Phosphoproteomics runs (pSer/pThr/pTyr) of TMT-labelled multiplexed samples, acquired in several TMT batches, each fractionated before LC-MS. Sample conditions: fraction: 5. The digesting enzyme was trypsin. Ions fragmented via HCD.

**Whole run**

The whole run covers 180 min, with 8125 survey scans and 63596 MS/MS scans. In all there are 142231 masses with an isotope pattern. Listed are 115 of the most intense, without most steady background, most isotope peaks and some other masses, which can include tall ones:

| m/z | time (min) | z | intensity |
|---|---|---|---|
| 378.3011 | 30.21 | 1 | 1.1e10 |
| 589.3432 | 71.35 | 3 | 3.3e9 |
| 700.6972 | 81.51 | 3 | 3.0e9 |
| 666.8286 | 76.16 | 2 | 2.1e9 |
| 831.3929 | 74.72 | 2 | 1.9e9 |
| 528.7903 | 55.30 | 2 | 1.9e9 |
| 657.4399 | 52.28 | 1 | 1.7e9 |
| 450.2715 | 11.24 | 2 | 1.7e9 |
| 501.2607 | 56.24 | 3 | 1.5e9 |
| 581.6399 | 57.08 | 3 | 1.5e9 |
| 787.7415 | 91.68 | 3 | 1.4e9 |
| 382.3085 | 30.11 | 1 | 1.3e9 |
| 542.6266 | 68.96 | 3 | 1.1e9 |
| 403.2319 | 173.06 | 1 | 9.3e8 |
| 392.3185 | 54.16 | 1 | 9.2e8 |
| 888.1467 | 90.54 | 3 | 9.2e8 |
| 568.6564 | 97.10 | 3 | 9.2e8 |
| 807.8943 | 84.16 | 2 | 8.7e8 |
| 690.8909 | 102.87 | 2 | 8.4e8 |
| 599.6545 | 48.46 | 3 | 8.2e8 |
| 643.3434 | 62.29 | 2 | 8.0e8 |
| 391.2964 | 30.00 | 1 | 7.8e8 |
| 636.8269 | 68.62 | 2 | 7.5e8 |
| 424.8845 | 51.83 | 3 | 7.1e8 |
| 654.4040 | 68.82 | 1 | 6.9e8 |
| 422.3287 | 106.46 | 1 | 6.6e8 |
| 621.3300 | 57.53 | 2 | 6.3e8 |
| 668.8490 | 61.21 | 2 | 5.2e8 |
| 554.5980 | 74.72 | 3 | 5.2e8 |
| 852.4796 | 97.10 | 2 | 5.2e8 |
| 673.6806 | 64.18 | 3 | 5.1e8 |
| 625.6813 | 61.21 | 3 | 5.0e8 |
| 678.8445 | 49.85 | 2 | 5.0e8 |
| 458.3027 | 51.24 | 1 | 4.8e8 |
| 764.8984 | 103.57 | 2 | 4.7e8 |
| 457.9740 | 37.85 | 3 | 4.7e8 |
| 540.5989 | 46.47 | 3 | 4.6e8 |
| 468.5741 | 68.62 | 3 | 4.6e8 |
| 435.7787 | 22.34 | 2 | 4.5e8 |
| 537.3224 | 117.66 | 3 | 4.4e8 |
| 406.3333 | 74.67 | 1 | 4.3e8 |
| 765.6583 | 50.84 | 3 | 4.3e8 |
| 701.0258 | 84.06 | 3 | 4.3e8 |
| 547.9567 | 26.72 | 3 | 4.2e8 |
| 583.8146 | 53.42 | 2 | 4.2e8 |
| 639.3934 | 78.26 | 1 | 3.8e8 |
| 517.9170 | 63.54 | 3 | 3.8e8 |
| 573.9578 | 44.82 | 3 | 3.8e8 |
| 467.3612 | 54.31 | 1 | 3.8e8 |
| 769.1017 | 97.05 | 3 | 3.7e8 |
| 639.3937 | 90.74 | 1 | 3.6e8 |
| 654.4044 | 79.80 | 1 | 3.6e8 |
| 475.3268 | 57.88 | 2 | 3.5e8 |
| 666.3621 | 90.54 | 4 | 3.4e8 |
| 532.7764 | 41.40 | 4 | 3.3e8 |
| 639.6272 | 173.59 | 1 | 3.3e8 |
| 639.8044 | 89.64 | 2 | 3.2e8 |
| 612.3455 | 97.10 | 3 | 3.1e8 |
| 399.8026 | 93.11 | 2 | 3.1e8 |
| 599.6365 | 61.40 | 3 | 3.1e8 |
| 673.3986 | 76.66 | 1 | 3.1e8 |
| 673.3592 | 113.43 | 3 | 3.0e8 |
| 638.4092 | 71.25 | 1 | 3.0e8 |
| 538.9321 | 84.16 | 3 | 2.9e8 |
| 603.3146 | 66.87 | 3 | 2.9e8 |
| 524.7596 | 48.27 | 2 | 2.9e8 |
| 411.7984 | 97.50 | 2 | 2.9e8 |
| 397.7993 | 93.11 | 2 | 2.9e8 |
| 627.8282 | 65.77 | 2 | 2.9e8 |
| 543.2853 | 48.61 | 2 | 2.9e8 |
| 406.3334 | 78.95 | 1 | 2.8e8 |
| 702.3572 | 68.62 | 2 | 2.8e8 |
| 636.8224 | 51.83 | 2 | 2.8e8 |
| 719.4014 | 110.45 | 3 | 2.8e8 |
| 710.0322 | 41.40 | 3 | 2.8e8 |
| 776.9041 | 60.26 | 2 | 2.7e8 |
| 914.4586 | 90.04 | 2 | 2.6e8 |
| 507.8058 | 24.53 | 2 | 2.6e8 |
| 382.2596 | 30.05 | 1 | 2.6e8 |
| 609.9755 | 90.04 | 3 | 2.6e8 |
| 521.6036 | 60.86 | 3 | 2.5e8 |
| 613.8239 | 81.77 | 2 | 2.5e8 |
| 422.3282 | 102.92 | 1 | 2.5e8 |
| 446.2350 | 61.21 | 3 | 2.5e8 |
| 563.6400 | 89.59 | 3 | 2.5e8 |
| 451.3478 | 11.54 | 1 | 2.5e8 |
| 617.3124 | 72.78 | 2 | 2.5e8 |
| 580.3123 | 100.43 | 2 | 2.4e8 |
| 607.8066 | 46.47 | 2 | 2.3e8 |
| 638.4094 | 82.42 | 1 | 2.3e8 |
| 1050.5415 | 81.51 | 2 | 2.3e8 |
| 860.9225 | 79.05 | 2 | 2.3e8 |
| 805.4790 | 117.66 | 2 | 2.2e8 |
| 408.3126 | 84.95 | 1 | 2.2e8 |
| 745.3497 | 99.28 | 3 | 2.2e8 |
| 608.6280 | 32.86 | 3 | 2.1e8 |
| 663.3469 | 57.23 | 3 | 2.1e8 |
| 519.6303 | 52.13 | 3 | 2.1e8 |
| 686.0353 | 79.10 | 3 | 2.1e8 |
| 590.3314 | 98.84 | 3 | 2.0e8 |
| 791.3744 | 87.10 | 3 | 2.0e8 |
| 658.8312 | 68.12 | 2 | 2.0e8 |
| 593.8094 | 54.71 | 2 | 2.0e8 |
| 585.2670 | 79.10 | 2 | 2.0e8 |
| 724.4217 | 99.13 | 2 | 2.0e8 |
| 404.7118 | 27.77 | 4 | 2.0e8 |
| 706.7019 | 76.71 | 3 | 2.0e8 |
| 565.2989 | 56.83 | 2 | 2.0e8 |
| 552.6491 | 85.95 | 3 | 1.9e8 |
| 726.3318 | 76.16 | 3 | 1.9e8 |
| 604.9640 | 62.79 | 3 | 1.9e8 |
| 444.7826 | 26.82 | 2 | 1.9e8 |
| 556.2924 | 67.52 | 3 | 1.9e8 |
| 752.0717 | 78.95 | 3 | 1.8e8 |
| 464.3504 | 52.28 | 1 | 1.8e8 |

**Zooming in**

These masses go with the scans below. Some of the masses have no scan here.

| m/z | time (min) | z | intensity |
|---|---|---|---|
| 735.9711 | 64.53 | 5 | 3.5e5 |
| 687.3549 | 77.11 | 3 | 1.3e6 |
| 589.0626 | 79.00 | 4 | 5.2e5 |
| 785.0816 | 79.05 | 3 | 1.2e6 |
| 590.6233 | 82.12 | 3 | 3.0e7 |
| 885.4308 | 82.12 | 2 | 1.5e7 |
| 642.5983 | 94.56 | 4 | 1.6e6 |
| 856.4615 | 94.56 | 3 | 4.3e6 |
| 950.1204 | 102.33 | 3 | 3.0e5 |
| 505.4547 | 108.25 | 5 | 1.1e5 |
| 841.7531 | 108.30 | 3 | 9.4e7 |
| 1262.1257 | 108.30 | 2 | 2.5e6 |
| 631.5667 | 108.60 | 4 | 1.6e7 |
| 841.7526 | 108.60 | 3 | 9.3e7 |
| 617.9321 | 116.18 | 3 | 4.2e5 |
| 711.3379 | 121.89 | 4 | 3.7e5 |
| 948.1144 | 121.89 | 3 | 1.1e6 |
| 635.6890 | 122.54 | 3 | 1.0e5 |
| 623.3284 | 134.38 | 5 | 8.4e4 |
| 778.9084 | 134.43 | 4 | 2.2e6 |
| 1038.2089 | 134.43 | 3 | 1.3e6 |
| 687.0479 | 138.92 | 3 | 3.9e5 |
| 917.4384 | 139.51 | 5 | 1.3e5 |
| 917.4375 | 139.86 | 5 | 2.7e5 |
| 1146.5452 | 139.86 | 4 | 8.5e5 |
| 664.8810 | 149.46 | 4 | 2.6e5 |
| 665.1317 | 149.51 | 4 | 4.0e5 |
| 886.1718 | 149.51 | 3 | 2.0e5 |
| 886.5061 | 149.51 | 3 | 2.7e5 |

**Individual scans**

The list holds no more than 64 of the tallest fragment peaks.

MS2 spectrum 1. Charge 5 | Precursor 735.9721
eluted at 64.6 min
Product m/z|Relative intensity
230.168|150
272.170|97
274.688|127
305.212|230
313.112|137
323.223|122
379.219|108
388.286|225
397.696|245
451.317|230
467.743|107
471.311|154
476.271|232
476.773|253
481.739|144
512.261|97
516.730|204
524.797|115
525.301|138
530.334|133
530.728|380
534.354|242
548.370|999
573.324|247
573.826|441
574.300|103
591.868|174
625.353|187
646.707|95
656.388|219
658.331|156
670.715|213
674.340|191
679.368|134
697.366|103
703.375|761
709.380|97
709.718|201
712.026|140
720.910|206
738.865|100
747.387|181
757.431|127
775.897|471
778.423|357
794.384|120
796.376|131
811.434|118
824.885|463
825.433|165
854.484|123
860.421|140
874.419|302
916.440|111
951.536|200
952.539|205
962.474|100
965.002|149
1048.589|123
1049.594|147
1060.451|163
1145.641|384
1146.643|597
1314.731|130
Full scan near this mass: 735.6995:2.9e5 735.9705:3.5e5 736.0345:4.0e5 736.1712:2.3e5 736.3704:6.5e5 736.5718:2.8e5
Fragment assignments: y2 548.370, b9-H3PO4^2 775.897, b9^2 824.885, y8^2 778.423, b10^2 874.419, y4^2 534.354, whole tag 305.212, y1 451.317, y6^2 656.388, y7^2 720.910, b6^2 674.340, b6-H3PO4^2 625.353, b8-H3PO4^2 747.387, y5^2 591.868, b10-H3PO4^2 825.433, y12^2 965.002, b8^2 796.376, y2^2 274.688, b4^2 574.300, b7^2 738.865
Candidate peptides:
  [TMTpro]-QK[TMTpro]S[Phospho]DAEEDGVTGSQDEEDSK[TMTpro]PK[TMTpro] (likely)

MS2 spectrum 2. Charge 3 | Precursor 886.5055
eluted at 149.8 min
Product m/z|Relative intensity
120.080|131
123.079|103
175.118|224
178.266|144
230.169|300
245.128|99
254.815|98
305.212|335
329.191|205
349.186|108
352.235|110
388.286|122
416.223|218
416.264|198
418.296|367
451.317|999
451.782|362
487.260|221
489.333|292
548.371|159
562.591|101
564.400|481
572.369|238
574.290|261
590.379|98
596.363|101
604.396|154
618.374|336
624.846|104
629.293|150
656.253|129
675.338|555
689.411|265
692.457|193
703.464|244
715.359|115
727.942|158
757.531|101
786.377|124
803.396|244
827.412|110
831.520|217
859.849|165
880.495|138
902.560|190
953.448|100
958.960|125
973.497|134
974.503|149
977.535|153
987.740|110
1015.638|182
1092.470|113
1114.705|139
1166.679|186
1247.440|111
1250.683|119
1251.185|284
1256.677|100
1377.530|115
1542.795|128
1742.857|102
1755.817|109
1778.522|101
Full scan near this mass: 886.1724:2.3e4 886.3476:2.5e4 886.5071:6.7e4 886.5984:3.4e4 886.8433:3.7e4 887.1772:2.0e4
Fragment assignments: y1 451.317, y2 564.400, b1 418.296, whole tag 305.212, b4 703.464, b5 831.520, y3 692.457, b6 902.560, b7 1015.638, b3 604.396, b14-NH3^2 974.503, b8 1114.705, precursor-NH3^3 880.495, y9 1542.795, y8^2 715.359
Candidate peptides:
  [TMTpro]-ISVVQALVLTQQY[Phospho]HQLK[TMTpro] with an M+1 precursor (likely)
  [TMTpro]-ISVVQALVLT[Phospho]QQYHQLK[TMTpro] with an M+1 precursor (long shot)
Same sequence; the site is what is uncertain.

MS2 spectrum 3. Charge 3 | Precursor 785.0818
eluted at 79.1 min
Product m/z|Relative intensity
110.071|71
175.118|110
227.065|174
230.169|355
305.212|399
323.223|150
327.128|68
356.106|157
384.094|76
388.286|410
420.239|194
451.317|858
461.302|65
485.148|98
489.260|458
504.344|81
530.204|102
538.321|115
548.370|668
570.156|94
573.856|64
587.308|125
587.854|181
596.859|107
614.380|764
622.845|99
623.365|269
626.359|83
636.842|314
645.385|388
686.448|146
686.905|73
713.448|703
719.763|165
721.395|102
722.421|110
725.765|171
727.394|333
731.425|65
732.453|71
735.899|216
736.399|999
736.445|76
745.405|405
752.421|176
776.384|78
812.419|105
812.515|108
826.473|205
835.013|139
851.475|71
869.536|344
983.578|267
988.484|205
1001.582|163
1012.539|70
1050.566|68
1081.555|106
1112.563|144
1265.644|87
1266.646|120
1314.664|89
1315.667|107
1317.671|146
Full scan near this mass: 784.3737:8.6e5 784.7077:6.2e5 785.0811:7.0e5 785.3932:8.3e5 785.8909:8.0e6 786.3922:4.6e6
Fragment assignments: y1 451.317, y2 548.370, b2-H3PO4 489.260, whole tag 305.212, b6^2 636.842, y7-H3PO4 983.578, b8^2 735.899, y10-H2O^2 826.473, b1 420.239, b6-H3PO4^2 587.854, precursor-H3PO4^3 752.421, internal PGK[TMTpro]V 686.448, y11-H3PO4^2 835.013, b5^2 587.308, b5-H3PO4^2 538.321, b9-H3PO4^2 722.421, y7 1081.555, y4 812.419, b8-H3PO4^2 686.905
Candidate peptides:
  [TMTpro]-DS[Phospho]PGK[TMTpro]VPTAPS[Phospho]PK[TMTpro] (near certain)

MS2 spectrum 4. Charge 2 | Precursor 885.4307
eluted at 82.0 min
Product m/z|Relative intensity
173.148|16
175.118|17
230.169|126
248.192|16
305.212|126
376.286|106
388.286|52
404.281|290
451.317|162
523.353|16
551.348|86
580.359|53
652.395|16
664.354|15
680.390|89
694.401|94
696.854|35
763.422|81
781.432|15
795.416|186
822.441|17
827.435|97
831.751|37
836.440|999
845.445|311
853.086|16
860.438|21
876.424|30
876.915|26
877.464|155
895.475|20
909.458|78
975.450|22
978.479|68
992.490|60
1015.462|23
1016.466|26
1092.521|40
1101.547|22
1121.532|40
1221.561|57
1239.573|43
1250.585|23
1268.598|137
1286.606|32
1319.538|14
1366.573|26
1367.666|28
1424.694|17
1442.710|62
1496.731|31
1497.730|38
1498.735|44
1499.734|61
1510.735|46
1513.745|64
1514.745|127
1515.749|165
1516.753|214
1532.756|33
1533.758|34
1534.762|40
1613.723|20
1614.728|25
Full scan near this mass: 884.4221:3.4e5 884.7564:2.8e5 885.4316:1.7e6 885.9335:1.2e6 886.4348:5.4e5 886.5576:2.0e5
Fragment assignments: precursor-H3PO4^2 836.440, b1 404.281, b4 795.416, y1 451.317, y5-H3PO4 877.464, y8-H3PO4 1268.598, whole tag 305.212, a1 376.286, y3 694.401, b3 680.390, b2 551.348, y4-H3PO4 763.422, b5 909.458, b6-H3PO4 978.479, y6-H3PO4 992.490, b8-H3PO4 1221.561, y2 580.359, b7-H3PO4 1092.521, y7-H3PO4 1121.532, precursor-H2O^2 876.424, y8 1366.573, precursor-NH3^2 876.915, a2 523.353, a3 652.395, b8 1319.538
Candidate peptides:
  [TMTpro]-VFEDNS[Phospho]NEK[TMTpro] (near certain)

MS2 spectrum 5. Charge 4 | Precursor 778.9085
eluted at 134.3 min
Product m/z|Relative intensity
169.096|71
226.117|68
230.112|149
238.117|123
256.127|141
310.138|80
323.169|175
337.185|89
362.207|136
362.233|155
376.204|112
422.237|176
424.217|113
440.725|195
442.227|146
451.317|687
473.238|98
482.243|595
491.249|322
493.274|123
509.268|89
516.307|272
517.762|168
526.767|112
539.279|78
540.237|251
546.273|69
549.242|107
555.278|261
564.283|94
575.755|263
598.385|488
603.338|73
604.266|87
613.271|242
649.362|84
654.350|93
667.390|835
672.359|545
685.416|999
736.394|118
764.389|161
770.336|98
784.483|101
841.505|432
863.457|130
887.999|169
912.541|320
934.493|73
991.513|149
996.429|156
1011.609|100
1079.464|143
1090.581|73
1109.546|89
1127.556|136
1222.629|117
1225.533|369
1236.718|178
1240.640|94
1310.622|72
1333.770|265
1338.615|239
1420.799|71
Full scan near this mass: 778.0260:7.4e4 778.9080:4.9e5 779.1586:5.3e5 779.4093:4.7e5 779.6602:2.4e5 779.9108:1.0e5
Fragment assignments: y3 685.416, y10^2 667.390, y1 451.317, b5-H3PO4 672.359, y2 598.385, y5 841.505, b10 1225.533, y6 912.541, b3 516.307, y10 1333.770, b11 1338.615, y9 1236.718, internal PPQV 422.237, internal PPQ 323.169, y15^2 887.999, b7 996.429, b1 362.233, internal TAG 230.112, internal PASVS 442.227, b8-H2O 1079.464, internal PAS 256.127, b10-H3PO4 1127.556, internal PPQVA 493.274, internal PAS-H2O 238.117, y4 784.483, y7 1011.609, b5 770.336, b11-H3PO4 1240.640, internal PASVSP 539.279, b4 603.338, a11 1310.622, y11 1420.799, internal PA 169.096, internal PQ 226.117
Candidate peptides:
  [TMTpro]-GPGSS[Phospho]PETAGIPASVSPPQVAGVSFK[TMTpro] (near certain)

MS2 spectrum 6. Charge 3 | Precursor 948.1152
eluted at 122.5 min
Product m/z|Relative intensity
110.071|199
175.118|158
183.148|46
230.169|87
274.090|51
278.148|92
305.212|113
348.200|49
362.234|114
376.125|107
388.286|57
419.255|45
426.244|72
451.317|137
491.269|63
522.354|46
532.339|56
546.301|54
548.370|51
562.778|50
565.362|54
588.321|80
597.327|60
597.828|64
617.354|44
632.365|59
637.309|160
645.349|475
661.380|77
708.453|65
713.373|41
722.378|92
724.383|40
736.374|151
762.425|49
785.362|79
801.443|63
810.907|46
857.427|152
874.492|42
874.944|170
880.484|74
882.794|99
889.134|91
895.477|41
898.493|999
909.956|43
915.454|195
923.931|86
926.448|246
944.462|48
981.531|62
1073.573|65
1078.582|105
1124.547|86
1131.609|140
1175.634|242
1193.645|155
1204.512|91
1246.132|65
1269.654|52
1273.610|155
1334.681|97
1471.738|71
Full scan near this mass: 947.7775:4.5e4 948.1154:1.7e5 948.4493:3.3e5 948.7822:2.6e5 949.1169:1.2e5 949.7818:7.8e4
Fragment assignments: y8 898.493, b4 645.349, b7-H3PO4 926.448, y11-H3PO4 1175.634, imm(H) 110.071, precursor-H3PO4^3 915.454, y11^2 637.309, y1 175.118, y11 1273.610, b6 857.427, b12-H3PO4^2 736.374, b1 362.234, whole tag 305.212, internal PPT[Phospho] 376.125, y10-H3PO4 1078.582, b11-H3PO4 1334.681, b9-H2O 1204.512, b15-H3PO4^2 923.931, b9-H3PO4 1124.547, y11-H3PO4^2 588.321, b12^2 785.362, y8-H2O 880.484, b12-H3PO4 1471.738, y7 801.443, y9-H3PO4^2 491.269, y9-H3PO4 981.531, internal PTPLH 546.301, internal PLH 348.200, y17-H3PO4^2 944.462, y14^2 810.907, a4 617.354, y16^2 909.956
Candidate peptides:
  [TMTpro]-GPGEPDS[Phospho]PTPLHPPT[Phospho]PPILSTDR (very likely)
  [TMTpro]-GPGEPDSPT[Phospho]PLHPPT[Phospho]PPILSTDR (long shot)
Same sequence; the site is what is uncertain.

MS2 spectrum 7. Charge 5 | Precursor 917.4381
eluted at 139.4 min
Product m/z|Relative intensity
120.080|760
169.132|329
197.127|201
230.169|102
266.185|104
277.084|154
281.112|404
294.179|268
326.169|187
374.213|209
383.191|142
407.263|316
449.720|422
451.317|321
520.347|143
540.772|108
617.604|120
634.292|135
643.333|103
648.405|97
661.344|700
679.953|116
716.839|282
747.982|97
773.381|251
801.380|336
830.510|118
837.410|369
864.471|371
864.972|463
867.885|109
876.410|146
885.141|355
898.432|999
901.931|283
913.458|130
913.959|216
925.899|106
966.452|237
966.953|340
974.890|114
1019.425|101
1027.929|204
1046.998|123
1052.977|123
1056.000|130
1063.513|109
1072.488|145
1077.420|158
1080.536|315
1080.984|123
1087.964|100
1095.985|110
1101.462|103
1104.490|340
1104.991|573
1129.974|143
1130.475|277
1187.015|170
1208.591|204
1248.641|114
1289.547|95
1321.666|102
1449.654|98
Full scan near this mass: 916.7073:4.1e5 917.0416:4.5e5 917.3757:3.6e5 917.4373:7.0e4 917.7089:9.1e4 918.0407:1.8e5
Fragment assignments: y9 898.432, b4-H3PO4 661.344, b16^2+i 1104.991, y17-H3PO4^2+i 864.972, y9^2 449.720, y17-H3PO4^2 864.471, b12^2 837.410, b16^2 1104.490, b14^2+i 966.953, y8 801.380, internal PPVL 407.263, y11-H3PO4 1080.536, b13^2 901.931, b10^2 716.839, internal PPV 294.179, b11^2 773.381, b14^2 966.452, y17^2+i 913.959, y4 374.213, y12-H3PO4 1208.591, internal EPV 326.169, internal PPVLI 520.347, internal PVEG 383.191, y17^2 913.458, b16-NH3^2 1095.985, y11-H3PO4^2 540.772, y13-H3PO4 1321.666, internal PPVLIQ 648.405, y12-NH3 1289.547
Candidate peptides:
  [TMTpro]-EASS[Phospho]PPTHIQLQEEM[Oxidation]EPVEGPAPPVLIQLS[Phospho]PPNTDAGAR (toss-up)
  [TMTpro]-EAS[Phospho]SPPTHIQLQEEM[Oxidation]EPVEGPAPPVLIQLS[Phospho]PPNTDAGAR (long shot)
Same sequence; the site is what is uncertain.

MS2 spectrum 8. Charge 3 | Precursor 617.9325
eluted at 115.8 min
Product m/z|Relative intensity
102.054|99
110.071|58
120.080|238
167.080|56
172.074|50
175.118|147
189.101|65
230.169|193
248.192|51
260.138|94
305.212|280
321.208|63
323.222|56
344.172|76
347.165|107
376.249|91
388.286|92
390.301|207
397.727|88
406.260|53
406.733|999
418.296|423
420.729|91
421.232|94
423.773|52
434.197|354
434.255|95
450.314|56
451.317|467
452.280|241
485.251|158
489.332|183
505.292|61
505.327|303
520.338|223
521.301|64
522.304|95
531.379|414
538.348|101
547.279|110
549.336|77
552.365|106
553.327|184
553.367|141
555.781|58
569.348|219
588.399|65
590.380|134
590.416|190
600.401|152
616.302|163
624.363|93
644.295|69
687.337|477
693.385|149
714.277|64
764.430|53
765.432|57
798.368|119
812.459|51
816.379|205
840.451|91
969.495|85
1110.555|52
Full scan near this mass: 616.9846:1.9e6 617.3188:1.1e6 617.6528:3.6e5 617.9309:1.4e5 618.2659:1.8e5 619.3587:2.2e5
Fragment assignments: y7-H3PO4 687.337, y4 434.197, whole tag 305.212, b1 452.280, imm(F) 120.080, y8-H3PO4 816.379, b2 553.327, y6-H3PO4 616.302, b4-H3PO4 693.385, y1 175.118, y5 547.279, y3 347.165, imm(E) 102.054, b3 624.363, b5-H3PO4 840.451, b6-H3PO4 969.495, y7-H3PO4^2 344.172, y6 714.277
Candidate peptides:
  [TMTpro]-FTAS[Phospho]FEAS[Phospho]LSGDR (near certain)

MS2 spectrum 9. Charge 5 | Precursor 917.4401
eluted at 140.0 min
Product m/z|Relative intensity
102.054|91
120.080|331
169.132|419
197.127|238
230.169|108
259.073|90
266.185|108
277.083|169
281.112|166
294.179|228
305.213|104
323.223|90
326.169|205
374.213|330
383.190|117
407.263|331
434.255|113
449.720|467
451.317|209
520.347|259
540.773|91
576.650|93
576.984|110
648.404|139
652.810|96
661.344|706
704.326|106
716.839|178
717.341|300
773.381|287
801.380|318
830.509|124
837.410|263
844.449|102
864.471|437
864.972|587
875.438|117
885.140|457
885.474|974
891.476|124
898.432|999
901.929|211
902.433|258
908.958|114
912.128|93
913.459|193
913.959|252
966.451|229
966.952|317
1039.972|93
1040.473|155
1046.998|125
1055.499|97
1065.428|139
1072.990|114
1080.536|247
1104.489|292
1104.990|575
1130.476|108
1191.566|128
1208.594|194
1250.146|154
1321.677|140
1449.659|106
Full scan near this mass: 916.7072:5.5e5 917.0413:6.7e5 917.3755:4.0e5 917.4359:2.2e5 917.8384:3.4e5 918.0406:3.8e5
Fragment assignments: y9 898.432, b4-H3PO4 661.344, y17-H3PO4^2+i 864.972, b16^2+i 1104.990, y9^2 449.720, y17-H3PO4^2 864.471, internal PV-CO 169.132, internal PPVL 407.263, y4 374.213, y8 801.380, b14^2+i 966.952, b10^2+i 717.341, b16^2 1104.489, b11^2 773.381, b12^2 837.410, internal PPVLI 520.347, b13^2+i 902.433, y17^2+i 913.959, y11-H3PO4 1080.536, internal PV 197.127, b14^2 966.451, internal PPV 294.179, b13^2 901.929, internal EPV 326.169, y12-H3PO4 1208.594, y17^2 913.459, b10^2 716.839, internal EM[Oxidation] 277.083, b15^2+i 1040.473, y13-H3PO4 1321.677, internal PPVLIQ 648.404, y10 1065.428, internal PVEG 383.190, b1 434.255, y7 704.326, whole tag 305.213, b16-H3PO4^2 1055.499, b9^2 652.810, b15^2 1039.972, y11-H3PO4^2 540.773, imm(E) 102.054, internal EM[Oxidation]-H2O 259.073
Candidate peptides:
  [TMTpro]-EASS[Phospho]PPTHIQLQEEM[Oxidation]EPVEGPAPPVLIQLS[Phospho]PPNTDAGAR (likely)
  [TMTpro]-EAS[Phospho]SPPTHIQLQEEM[Oxidation]EPVEGPAPPVLIQLS[Phospho]PPNTDAGAR (long shot)
Same sequence; the site is what is uncertain.

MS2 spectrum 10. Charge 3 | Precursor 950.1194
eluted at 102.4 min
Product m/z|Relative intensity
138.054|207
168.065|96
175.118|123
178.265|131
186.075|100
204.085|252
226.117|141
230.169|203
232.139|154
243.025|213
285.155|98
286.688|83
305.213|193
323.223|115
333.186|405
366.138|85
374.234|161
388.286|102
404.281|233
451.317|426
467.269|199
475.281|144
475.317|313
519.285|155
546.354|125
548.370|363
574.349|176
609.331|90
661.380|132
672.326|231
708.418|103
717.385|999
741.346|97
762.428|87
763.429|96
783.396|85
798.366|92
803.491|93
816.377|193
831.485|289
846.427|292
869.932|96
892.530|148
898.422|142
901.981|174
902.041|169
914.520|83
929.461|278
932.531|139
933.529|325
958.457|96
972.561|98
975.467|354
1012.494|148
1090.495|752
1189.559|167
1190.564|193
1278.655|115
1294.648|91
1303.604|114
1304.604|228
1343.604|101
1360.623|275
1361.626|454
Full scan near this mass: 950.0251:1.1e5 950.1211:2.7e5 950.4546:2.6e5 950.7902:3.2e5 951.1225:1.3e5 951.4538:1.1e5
Fragment assignments: y7 717.385, y10 1090.495, y13+i 1361.626, y3 333.186, y9 975.467, y8 846.427, b6-H3PO4 831.485, b6 929.461, y13 1360.623, b3 672.326, whole tag 305.213, y11+i 1190.564, b5 816.377, b3-H3PO4 574.349, y11 1189.559, y5 519.285, y2 232.139, b7-H2O 1012.494, b2-H3PO4 475.281, b7-H3PO4 932.531, b4-H3PO4 661.380, y1 175.118, y12 1303.604, y13-NH3 1343.604, internal LGN 285.155, b4-H2O 741.346, b5-H2O 798.366
Candidate peptides:
  [TMTpro]-S[Phospho]TVSGLTSGSGGLGNVDEEPTSVTGR (likely)
  [TMTpro]-ST[Phospho]VSGLTSGSGGLGNVDEEPTSVTGR (long shot)
Same sequence; the site is what is uncertain.

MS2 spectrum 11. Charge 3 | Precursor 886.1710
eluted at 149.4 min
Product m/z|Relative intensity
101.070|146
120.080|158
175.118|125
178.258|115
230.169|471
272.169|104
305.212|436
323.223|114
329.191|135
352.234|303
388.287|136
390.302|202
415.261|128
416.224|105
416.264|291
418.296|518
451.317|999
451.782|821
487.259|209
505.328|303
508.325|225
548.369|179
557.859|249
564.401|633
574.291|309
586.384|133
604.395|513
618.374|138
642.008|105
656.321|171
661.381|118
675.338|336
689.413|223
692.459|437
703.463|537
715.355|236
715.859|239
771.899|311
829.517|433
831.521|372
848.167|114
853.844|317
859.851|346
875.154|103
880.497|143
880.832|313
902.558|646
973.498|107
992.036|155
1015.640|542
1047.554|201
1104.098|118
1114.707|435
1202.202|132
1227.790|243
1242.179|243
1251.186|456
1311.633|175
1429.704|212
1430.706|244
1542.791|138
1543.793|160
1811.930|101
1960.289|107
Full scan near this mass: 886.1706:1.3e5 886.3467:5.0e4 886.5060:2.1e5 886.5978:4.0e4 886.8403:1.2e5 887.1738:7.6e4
Fragment assignments: y1 451.317, b6 902.558, y2 564.401, b7 1015.640, b4 703.463, b1 418.296, b3 604.395, y3 692.459, whole tag 305.212, b8 1114.707, y4 829.517, b5 831.521, precursor-NH3^3+i 880.832, y9^2 771.899, b2 505.328, y8+i 1430.706, b9 1227.790, y8^2+i 715.859, y8^2 715.355, y8 1429.704, a1 390.302, y7-NH3 1311.633, y7-NH3^2 656.321, y9+i 1543.793, imm(Q) 101.070, precursor-NH3^3 880.497, y9 1542.791, b3-H2O 586.384, y4^2 415.261
Candidate peptides:
  [TMTpro]-ISVVQALVLTQQY[Phospho]HQLK[TMTpro] (near certain)

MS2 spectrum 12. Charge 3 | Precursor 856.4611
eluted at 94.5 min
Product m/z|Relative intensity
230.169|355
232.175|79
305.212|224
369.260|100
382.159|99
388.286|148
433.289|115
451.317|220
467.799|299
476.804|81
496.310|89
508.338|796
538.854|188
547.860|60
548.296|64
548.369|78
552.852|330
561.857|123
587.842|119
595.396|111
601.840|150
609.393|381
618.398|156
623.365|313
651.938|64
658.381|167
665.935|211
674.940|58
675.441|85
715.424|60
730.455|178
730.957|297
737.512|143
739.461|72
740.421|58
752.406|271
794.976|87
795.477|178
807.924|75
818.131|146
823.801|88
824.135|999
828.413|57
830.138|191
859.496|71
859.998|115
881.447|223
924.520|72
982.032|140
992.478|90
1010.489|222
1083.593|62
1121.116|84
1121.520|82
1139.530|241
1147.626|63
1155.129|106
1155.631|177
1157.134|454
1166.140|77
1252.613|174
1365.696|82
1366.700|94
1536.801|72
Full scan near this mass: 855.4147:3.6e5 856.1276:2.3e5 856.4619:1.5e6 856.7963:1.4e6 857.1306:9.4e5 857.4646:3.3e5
Fragment assignments: y2 508.338, b6-H3PO4^2 609.393, b5-H3PO4^2 552.852, y3 623.365, b3-H3PO4^2 467.799, b8-H3PO4^2+i 730.957, y4 752.406, y7 1139.530, whole tag 305.212, y5 881.447, y6 1010.489, y1 451.317, b7-H3PO4^2 665.935, b8-H3PO4^2 730.455, y8 1252.613, b6^2 658.381, b5^2 601.840, b1 737.512, b2^2 433.289, b10-H3PO4^2+i 859.998, b1^2 369.260, y9+i 1366.700, y6-H2O 992.478, b4-H3PO4^2 496.310, precursor-H3PO4^3 823.801, b9-H3PO4^2 794.976, y7-H2O 1121.520, y9 1365.696, b10-H3PO4^2 859.496
Candidate peptides:
  [TMTpro]-K[TMTpro]QS[Phospho]GLLLEEEEDGK[TMTpro] (near certain)

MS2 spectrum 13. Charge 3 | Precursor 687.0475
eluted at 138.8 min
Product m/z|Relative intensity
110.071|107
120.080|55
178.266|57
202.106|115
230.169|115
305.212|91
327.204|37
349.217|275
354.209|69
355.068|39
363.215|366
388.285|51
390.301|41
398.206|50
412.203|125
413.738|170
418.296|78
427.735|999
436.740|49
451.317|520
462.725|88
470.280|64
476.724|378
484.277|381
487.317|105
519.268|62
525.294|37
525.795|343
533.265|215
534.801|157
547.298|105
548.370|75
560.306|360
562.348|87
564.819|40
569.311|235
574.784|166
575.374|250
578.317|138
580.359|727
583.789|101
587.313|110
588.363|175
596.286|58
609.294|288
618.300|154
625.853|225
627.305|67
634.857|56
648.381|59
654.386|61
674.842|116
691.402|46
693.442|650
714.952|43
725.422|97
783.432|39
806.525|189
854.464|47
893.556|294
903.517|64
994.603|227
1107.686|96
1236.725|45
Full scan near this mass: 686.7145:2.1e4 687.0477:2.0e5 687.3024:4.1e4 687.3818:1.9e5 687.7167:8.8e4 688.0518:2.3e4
Fragment assignments: b5-H3PO4^2 427.735, y2 580.359, y3 693.442, y1 451.317, b6-H3PO4^2 484.277, b5^2 476.724, b4-H3PO4^2 363.215, y5 893.556, y6 994.603, b6^2 533.265, y4 806.525, b3-H3PO4 588.363, b7-H2O^2 574.784, b7-H3PO4^2 534.801, b8-H2O^2 618.300, b8-H3PO4^2 578.317, b4^2 412.203, b9-H2O^2 674.842, imm(H) 110.071, b2-H3PO4 487.317, b7^2 583.789, b4-H3PO4 725.422, y7 1107.686, whole tag 305.212, y2-H2O 562.348, b1 418.296, b8^2 627.305, precursor-H3PO4^3 654.386, b9-H3PO4^2 634.857, b5-H3PO4 854.464, b10-H3PO4^2 691.402, y8 1236.725, a1 390.301
Candidate peptides:
  [TMTpro]-LS[Phospho]THELTSLLEK[TMTpro] (likely)
  [TMTpro]-LST[Phospho]HELTSLLEK[TMTpro] (long shot)
Same sequence; the site is what is uncertain.

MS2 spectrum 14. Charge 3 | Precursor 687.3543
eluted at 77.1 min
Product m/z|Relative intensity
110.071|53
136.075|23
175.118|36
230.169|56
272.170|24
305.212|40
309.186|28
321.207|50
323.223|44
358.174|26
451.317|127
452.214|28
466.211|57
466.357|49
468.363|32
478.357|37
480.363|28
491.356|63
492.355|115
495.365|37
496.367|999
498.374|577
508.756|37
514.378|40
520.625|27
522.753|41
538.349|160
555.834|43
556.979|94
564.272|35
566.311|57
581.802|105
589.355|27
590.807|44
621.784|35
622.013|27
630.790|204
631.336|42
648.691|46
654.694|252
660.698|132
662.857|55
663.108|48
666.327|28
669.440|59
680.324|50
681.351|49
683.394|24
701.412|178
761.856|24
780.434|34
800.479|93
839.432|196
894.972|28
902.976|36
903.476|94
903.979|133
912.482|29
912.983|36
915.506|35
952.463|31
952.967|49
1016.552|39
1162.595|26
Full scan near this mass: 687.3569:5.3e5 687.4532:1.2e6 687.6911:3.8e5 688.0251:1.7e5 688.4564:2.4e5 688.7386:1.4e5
Fragment assignments: precursor-H3PO4^3 654.694, b8^2 630.790, y3 701.412, y2 538.349, y1 451.317, b8-H3PO4^2 581.802, y4 800.479, b5^2 466.211, b9^2 680.324, precursor-H2O^3 681.351, b9-H3PO4^2 631.336, b6^2 522.753, whole tag 305.212, y6 1016.552, b7-H2O^2 564.272, y5 915.506, b8-H2O^2 621.784, b3-H3PO4^2 309.186, b3^2 358.174, b8-H3PO4 1162.595, b10^2 761.856, imm(Y) 136.075
Candidate peptides:
  [TMTpro]-SRS[Phospho]SELTDVYSK[TMTpro] (toss-up)
  [TMTpro]-S[Phospho]RSSELTDVYSK[TMTpro] (toss-up)
Same sequence; the site is what is uncertain.

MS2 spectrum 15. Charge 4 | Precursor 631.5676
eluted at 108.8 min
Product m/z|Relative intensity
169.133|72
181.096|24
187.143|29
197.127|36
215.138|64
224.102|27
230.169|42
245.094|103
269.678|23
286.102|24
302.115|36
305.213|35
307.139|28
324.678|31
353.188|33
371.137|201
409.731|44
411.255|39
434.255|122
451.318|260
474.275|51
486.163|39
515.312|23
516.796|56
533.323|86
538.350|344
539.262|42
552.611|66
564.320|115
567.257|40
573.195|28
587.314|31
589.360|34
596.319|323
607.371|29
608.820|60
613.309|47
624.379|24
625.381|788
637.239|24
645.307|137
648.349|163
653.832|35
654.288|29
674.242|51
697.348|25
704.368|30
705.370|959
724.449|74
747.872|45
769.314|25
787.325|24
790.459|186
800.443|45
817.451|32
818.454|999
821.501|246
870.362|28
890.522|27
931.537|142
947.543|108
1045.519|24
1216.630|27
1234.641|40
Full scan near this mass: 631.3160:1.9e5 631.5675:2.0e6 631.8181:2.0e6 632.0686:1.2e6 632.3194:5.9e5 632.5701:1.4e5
Fragment assignments: b5 818.454, b4 705.370, y3 625.381, y2 538.350, y9-H3PO4^2 596.319, y1 451.318, y5 821.501, a5 790.459, b3 648.349, b6 931.537, y9^2 645.307, b1 434.255, y7-H3PO4 947.543, internal PM[Oxidation] 245.094, b2 533.323, y4 724.449, internal PV-CO 169.133, internal LT 215.138, y7-H3PO4^2 474.275, y9-CH4SO^2 613.309, y12-H3PO4^2 747.872, b5-H2O 800.443, b9 1234.641, y5^2 411.255, internal PM[Oxidation]G 302.115, internal PV 197.127, whole tag 305.213, y10-H3PO4^2 653.832, y3-H2O 607.371, internal LT-CO 187.143, y6-H3PO4 890.522, b9-H2O 1216.630, y11-H3PO4^2 697.348, y7 1045.519, b2-H2O 515.312, y2^2 269.678
Candidate peptides:
  [TMTpro]-EVDGLLTSDPM[Oxidation]GS[Phospho]PVSSK[TMTpro] (near certain)

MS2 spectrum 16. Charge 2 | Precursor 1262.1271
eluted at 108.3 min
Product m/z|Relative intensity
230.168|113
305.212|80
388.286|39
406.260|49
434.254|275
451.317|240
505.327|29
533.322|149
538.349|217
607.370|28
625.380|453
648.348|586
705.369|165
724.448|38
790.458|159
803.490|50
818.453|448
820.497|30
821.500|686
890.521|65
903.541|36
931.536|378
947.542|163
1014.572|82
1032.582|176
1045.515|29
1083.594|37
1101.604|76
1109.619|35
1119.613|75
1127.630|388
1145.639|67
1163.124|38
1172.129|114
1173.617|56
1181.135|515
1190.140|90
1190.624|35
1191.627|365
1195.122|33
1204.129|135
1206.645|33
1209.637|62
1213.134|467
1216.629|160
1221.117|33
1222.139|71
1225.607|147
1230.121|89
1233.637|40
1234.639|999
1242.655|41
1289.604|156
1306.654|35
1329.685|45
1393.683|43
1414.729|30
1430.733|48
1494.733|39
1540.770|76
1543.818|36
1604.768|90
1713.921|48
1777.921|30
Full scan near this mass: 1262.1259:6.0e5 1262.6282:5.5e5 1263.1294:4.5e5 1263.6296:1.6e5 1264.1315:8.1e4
The same neutral mass as scan 15, at another charge. The peaks in common include scan 15's b6, b9, y1, y2, y3, y4, y5 and y7.
Fragment assignments: b9 1234.639, y5 821.500, b3 648.348, precursor-H3PO4^2 1213.134, y3 625.380, b5 818.453, b6 931.536, y9-H3PO4 1191.627, b1 434.254, y1 451.317, y2 538.349, b7 1032.582, b4 705.369, y7-H3PO4 947.542, b9-H2O 1216.629, a5 790.458, y9 1289.604, b2 533.322, y9-CH4SO 1225.607, b13-H3PO4 1604.768, precursor-CH4SO^2 1230.121, b7-H2O 1014.572, whole tag 305.212, b8-H2O 1101.604, b8 1119.613, y6-H3PO4 890.521, y5-H2O 803.490, a1 406.260, y11-H3PO4 1393.683, y12-H3PO4 1494.733, y4 724.448, a6 903.541, y10-H3PO4 1306.654, a9 1206.645, b11-CH4SO 1414.729, y15-H3PO4 1777.921, a2 505.327, y7 1045.515, y3-H2O 607.370
Candidate peptides:
  [TMTpro]-EVDGLLTSDPM[Oxidation]GS[Phospho]PVSSK[TMTpro] (near certain)

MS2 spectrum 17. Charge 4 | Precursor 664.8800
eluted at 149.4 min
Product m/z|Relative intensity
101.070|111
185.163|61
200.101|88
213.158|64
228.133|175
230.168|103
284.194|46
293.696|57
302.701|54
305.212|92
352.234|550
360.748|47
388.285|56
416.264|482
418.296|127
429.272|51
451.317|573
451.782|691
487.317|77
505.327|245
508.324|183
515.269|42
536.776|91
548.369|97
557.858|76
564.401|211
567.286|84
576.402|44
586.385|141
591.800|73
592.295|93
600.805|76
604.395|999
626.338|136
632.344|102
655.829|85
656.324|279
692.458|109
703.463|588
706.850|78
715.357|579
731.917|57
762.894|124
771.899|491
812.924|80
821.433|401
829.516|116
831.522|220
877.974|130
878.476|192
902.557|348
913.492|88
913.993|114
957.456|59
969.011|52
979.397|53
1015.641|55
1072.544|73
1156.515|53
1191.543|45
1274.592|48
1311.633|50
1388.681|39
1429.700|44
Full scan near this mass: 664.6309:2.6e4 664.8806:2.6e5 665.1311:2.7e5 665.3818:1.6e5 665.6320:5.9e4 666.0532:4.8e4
The same neutral mass as scan 11, in a different charge state and at about the same time. Shared peaks include that scan's b7, y1, y2, y3, y4, y8, y8^2 and y9^2.
Fragment assignments: b3 604.395, b4 703.463, y8^2 715.357, y1 451.317, y9^2 771.899, y10^2 821.433, b6 902.557, y7-NH3^2 656.324, b2 505.327, b5 831.522, y2 564.401, y11^2+i 878.476, internal VQ 228.133, b3-H2O 586.385, y11^2 877.974, b1 418.296, y9-H2O^2 762.894, y4 829.516, y12^2+i 913.993, imm(Q) 101.070, y3 692.458, y6-NH3^2 592.295, whole tag 305.212, y5^2 536.776, internal QA 200.101, y12^2 913.492, y10-NH3^2 812.924, y8-NH3^2 706.850, b2-H2O 487.317, y6^2 600.805, y5 1072.544, internal LV 213.158, internal LV-CO 185.163, b7 1015.641, y13-NH3^2 969.011, y7-NH3 1311.633, internal ALV 284.194, a3 576.402, y8 1429.700
Candidate peptides:
  [TMTpro]-ISVVQALVLTQQY[Phospho]HQLK[TMTpro] (near certain)

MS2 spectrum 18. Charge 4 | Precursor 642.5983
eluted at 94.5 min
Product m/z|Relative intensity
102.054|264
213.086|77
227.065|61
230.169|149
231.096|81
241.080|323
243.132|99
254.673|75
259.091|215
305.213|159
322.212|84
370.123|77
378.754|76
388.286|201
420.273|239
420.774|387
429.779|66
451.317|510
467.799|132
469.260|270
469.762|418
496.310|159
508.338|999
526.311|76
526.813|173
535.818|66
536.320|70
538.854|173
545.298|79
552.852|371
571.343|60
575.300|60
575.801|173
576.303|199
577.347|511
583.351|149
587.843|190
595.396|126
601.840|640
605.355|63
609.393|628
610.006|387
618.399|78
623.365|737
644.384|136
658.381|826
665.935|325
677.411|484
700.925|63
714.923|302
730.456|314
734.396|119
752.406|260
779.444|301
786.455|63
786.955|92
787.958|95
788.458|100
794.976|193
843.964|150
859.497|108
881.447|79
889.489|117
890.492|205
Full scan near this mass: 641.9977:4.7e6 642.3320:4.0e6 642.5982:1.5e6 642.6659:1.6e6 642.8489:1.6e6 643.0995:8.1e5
Same neutral mass as scan 12, in a different charge state and at about the same time. Shared peaks include that scan's b5^2, b6^2, y1, y2, y3, y4 and y5.
Fragment assignments: y2 508.338, b6^2 658.381, y3 623.365, b5^2 601.840, b6-H3PO4^2 609.393, y1 451.317, b5-H3PO4^2 552.852, b7-H3PO4^2 665.935, internal EE-H2O 241.080, b8-H3PO4^2 730.456, b7^2 714.923, b8^2 779.444, imm(E) 102.054, y4 752.406, internal EE 259.091, b9-H3PO4^2 794.976, whole tag 305.213, b4-H3PO4^2 496.310, b9^2 843.964, b3-H3PO4^2 467.799, y4-H2O 734.396, b10-H3PO4^2 859.497, internal LE 243.132, internal EE-CO 231.096, y5 881.447, b4^2 545.298, y2^2 254.673, y3-H2O 605.355
Candidate peptides:
  [TMTpro]-K[TMTpro]QS[Phospho]GLLLEEEEDGK[TMTpro] (near certain)

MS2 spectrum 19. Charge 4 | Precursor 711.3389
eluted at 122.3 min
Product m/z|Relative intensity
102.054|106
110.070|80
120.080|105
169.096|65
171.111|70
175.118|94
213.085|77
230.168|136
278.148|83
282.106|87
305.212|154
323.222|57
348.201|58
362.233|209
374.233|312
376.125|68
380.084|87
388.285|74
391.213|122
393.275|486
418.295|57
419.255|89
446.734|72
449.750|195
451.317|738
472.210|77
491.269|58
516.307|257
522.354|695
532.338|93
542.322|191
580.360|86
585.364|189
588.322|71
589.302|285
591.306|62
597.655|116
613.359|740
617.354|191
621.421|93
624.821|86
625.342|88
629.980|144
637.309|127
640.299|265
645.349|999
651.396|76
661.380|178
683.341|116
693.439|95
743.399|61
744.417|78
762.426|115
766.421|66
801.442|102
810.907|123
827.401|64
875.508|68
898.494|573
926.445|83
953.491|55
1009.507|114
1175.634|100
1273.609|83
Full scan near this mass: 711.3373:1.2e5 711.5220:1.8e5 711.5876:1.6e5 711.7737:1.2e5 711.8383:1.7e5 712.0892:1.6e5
The same neutral mass as scan 6, in a different charge state and at about the same time. Shared peaks include scan 6's b1, b4, y1, y7, y8, y11, y11^2 and y14^2.
Fragment assignments: b4 645.349, y8 898.494, b3 516.307, b1 362.233, y8^2 449.750, a4 617.354, whole tag 305.212, y11^2 637.309, y14^2 810.907, imm(E) 102.054, y7 801.442, y11-H3PO4 1175.634, y1 175.118, internal PDS[Phospho] 380.084, b7-H3PO4 926.445, y11 1273.609, imm(H) 110.070, y11-H3PO4^2 588.322, internal PPT[Phospho] 376.125, y5 591.306, y9-H3PO4^2 491.269, internal PLH 348.201
Candidate peptides:
  [TMTpro]-GPGEPDS[Phospho]PTPLHPPT[Phospho]PPILSTDR (very likely)
  [TMTpro]-GPGEPDSPT[Phospho]PLHPPT[Phospho]PPILSTDR (long shot)
Same sequence; the site is what is uncertain.

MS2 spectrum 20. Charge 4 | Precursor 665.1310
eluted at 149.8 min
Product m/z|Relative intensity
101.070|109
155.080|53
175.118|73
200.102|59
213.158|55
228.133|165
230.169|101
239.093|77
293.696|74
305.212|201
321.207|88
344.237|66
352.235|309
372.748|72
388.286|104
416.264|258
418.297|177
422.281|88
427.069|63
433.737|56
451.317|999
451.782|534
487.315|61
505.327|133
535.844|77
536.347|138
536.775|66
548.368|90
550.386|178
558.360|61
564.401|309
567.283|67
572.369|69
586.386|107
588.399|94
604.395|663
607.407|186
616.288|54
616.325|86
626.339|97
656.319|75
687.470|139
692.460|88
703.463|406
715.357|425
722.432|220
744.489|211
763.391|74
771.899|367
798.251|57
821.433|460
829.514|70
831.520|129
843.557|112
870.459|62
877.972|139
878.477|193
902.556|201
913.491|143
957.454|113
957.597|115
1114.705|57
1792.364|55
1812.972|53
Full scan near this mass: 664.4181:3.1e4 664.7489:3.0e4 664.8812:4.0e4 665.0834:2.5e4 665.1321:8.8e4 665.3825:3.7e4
Fragment assignments: y1 451.317, b3 604.395, y10^2 821.433, y8^2 715.357, b4 703.463, y9^2 771.899, y2 564.401, whole tag 305.212, b6 902.556, y11^2+i 878.477, b1 418.297, internal VQ 228.133, y12^2 913.491, y11^2 877.972, b2 505.327, b5 831.520, imm(Q) 101.070, b3-H2O 586.386, y3 692.460, y7-NH3^2 656.319, y9-NH3^2 763.391, y4 829.514, y5^2 536.775, b2-H2O 487.315, internal QA 200.102, b8 1114.705, internal LV 213.158
Candidate peptides:
  [TMTpro]-ISVVQALVLTQQY[Phospho]HQLK[TMTpro] with an M+1 precursor (near certain)

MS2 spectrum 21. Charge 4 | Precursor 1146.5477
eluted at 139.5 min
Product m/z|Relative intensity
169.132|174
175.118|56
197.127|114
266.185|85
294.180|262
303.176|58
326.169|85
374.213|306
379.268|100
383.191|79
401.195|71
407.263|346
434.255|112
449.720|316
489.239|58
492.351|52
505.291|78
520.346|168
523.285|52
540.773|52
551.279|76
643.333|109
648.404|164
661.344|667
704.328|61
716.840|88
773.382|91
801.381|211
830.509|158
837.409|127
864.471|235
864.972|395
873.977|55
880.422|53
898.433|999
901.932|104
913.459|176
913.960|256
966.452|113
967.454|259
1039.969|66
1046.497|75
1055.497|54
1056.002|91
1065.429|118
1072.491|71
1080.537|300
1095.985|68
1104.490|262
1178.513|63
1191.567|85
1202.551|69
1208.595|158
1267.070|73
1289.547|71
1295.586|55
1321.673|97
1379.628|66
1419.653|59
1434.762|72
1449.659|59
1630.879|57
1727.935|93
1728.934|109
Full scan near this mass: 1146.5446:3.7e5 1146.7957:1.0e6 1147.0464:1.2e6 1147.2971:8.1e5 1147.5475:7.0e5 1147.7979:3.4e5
Fragment assignments: y9 898.433, b4-H3PO4 661.344, y17-H3PO4^2+i 864.972, internal PPVL 407.263, y9^2 449.720, y4 374.213, y11-H3PO4 1080.537, internal PPV 294.180, b16^2 1104.490, y10-H3PO4 967.454, y17^2+i 913.960, y17-H3PO4^2 864.471, y8 801.381, y17^2 913.459, internal PV-CO 169.132, internal PPVLI 520.346, internal PPVLIQ 648.404, y12-H3PO4 1208.595, b12^2 837.409, y10 1065.429, internal PV 197.127, b14^2 966.452, b1 434.255, y17-H3PO4+i 1728.934, b13^2 901.932, y13-H3PO4 1321.673, y17-H3PO4 1727.935, b11^2 773.382, b16-H3PO4^2+i 1056.002, b10^2 716.840, internal EPV 326.169, internal PVEG 383.191, b2 505.291, internal PVEGPA 551.279, b19^2 1267.070, y14-H3PO4 1434.762, y12-NH3 1289.547, y8^2 401.195, b18^2 1202.551, b16-NH3^2 1095.985, b15^2 1039.969, b22^2 1379.628, y11 1178.513, y7 704.328, y13 1419.653, y5 489.239, y3 303.176, y16-H3PO4 1630.879, y1 175.118, b20^2 1295.586, b16-H3PO4^2 1055.497, y9-H2O 880.422, y11-H3PO4^2 540.773
Candidate peptides:
  [TMTpro]-EASS[Phospho]PPTHIQLQEEM[Oxidation]EPVEGPAPPVLIQLS[Phospho]PPNTDAGAR (likely)
  [TMTpro]-EAS[Phospho]SPPTHIQLQEEM[Oxidation]EPVEGPAPPVLIQLS[Phospho]PPNTDAGAR (long shot)
Same sequence; the site is what is uncertain.

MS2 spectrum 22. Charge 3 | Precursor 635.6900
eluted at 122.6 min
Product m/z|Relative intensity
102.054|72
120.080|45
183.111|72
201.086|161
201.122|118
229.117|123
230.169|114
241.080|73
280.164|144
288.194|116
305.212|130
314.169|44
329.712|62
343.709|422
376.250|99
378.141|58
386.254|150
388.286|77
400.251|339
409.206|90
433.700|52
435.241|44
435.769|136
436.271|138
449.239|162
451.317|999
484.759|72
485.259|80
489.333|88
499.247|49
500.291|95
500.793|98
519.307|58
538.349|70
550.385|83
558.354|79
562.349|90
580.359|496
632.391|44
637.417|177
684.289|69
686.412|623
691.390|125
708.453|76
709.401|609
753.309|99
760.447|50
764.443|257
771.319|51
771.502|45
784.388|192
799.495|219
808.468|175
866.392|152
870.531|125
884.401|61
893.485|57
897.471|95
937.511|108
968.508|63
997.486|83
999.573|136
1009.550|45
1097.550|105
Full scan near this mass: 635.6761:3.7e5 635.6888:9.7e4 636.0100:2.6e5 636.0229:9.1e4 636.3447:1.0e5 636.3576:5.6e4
Fragment assignments: y1 451.317, y3 637.417, b5-H2O 866.392, whole tag 305.212, b4-H2O 753.309, b6 997.486, y2 550.385, y4 708.453, b3 684.289, b5 884.401, b4 771.319
Candidate peptides:
  [TMTpro]-S[Phospho]PDSILVTASVK[TMTpro] (very likely)

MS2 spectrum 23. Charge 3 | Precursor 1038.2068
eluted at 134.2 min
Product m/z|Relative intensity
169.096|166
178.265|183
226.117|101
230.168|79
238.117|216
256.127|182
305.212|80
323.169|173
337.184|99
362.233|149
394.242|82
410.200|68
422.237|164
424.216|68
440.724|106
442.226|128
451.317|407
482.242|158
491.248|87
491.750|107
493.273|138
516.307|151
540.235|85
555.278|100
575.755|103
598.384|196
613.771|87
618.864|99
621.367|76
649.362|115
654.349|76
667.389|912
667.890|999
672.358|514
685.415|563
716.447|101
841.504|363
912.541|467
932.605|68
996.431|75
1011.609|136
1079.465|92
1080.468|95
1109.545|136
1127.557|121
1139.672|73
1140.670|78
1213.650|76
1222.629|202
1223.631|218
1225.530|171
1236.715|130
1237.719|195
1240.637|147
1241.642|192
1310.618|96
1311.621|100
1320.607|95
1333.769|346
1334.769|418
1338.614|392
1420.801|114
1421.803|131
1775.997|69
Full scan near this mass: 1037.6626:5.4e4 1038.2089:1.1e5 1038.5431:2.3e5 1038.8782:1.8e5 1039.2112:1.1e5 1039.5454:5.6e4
The same neutral mass as scan 5, in a different charge state and at about the same time. The peaks in common include that scan's y3, y5, y6, y7, y9, y10, y10^2 and y11.
Fragment assignments: y10^2+i 667.890, y10^2 667.389, y3 685.415, b5-H3PO4 672.358, y6 912.541, y10+i 1334.769, y1 451.317, b11 1338.614, y5 841.504, y10 1333.769, internal PAS-H2O 238.117, y2 598.384, y9+i 1237.719, b11-H3PO4+i 1241.642, internal PAS 256.127, internal PPQ 323.169, b10 1225.530, internal PA 169.096, internal PPQV 422.237, b3 516.307, b1 362.233, b11-H3PO4 1240.637, internal PPQVA 493.273, y7 1011.609, y11+i 1421.803, y9 1236.715, internal PASVS 442.226, b10-H3PO4 1127.557, y11 1420.801, internal PQ 226.117, a11+i 1311.621, y9^2 618.864, a11 1310.618, b8-H2O+i 1080.468, b11-H2O 1320.607, b8-H2O 1079.465, whole tag 305.212, y8+i 1140.670, b7 996.431, y8 1139.672, internal SPPQ 410.200
Candidate peptides:
  [TMTpro]-GPGSS[Phospho]PETAGIPASVSPPQVAGVSFK[TMTpro] (likely)
  [TMTpro]-GPGS[Phospho]SPETAGIPASVSPPQVAGVSFK[TMTpro] (long shot)
Same sequence; the site is what is uncertain.

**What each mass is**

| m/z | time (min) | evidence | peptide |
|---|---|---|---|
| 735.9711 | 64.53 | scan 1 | [TMTpro]-QK[TMTpro]S[Phospho]DAEEDGVTGSQDEEDSK[TMTpro]PK[TMTpro] (uncertain) |
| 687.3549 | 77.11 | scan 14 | [TMTpro]-SRS[Phospho]SELTDVYSK[TMTpro] (site uncertain) |
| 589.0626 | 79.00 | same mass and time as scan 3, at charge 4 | [TMTpro]-DS[Phospho]PGK[TMTpro]VPTAPS[Phospho]PK[TMTpro] |
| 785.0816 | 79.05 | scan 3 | [TMTpro]-DS[Phospho]PGK[TMTpro]VPTAPS[Phospho]PK[TMTpro] |
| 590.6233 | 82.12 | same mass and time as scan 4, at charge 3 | [TMTpro]-VFEDNS[Phospho]NEK[TMTpro] |
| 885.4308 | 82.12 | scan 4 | [TMTpro]-VFEDNS[Phospho]NEK[TMTpro] |
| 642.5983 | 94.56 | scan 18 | [TMTpro]-K[TMTpro]QS[Phospho]GLLLEEEEDGK[TMTpro] |
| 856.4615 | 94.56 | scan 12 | [TMTpro]-K[TMTpro]QS[Phospho]GLLLEEEEDGK[TMTpro] |
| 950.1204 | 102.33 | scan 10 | [TMTpro]-S[Phospho]TVSGLTSGSGGLGNVDEEPTSVTGR (site uncertain) |
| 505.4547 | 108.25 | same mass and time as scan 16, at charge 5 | [TMTpro]-EVDGLLTSDPM[Oxidation]GS[Phospho]PVSSK[TMTpro] |
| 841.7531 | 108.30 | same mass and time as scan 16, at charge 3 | [TMTpro]-EVDGLLTSDPM[Oxidation]GS[Phospho]PVSSK[TMTpro] |
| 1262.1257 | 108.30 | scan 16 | [TMTpro]-EVDGLLTSDPM[Oxidation]GS[Phospho]PVSSK[TMTpro] |
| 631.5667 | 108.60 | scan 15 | [TMTpro]-EVDGLLTSDPM[Oxidation]GS[Phospho]PVSSK[TMTpro] |
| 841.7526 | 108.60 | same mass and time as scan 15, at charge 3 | [TMTpro]-EVDGLLTSDPM[Oxidation]GS[Phospho]PVSSK[TMTpro] |
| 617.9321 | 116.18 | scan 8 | [TMTpro]-FTAS[Phospho]FEAS[Phospho]LSGDR |
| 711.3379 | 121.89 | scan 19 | [TMTpro]-GPGEPDS[Phospho]PTPLHPPT[Phospho]PPILSTDR (site uncertain) |
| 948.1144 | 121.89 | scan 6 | [TMTpro]-GPGEPDS[Phospho]PTPLHPPT[Phospho]PPILSTDR (site uncertain) |
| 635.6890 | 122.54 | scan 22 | [TMTpro]-S[Phospho]PDSILVTASVK[TMTpro] |
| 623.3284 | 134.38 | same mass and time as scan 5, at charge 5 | [TMTpro]-GPGSS[Phospho]PETAGIPASVSPPQVAGVSFK[TMTpro] |
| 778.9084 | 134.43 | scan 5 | [TMTpro]-GPGSS[Phospho]PETAGIPASVSPPQVAGVSFK[TMTpro] |
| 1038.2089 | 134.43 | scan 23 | [TMTpro]-GPGSS[Phospho]PETAGIPASVSPPQVAGVSFK[TMTpro] (site uncertain) |
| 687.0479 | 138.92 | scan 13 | [TMTpro]-LS[Phospho]THELTSLLEK[TMTpro] (site uncertain) |
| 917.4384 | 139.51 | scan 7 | [TMTpro]-EASS[Phospho]PPTHIQLQEEM[Oxidation]EPVEGPAPPVLIQLS[Phospho]PPNTDAGAR (site uncertain) |
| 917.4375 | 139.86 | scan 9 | [TMTpro]-EASS[Phospho]PPTHIQLQEEM[Oxidation]EPVEGPAPPVLIQLS[Phospho]PPNTDAGAR (site uncertain) |
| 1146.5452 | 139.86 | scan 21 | [TMTpro]-EASS[Phospho]PPTHIQLQEEM[Oxidation]EPVEGPAPPVLIQLS[Phospho]PPNTDAGAR (site uncertain) |
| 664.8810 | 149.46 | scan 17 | [TMTpro]-ISVVQALVLTQQY[Phospho]HQLK[TMTpro] |
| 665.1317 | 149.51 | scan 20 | [TMTpro]-ISVVQALVLTQQY[Phospho]HQLK[TMTpro] with an M+1 precursor |
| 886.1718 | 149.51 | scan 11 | [TMTpro]-ISVVQALVLTQQY[Phospho]HQLK[TMTpro] |
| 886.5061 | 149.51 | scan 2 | [TMTpro]-ISVVQALVLTQQY[Phospho]HQLK[TMTpro] with an M+1 precursor (site uncertain) |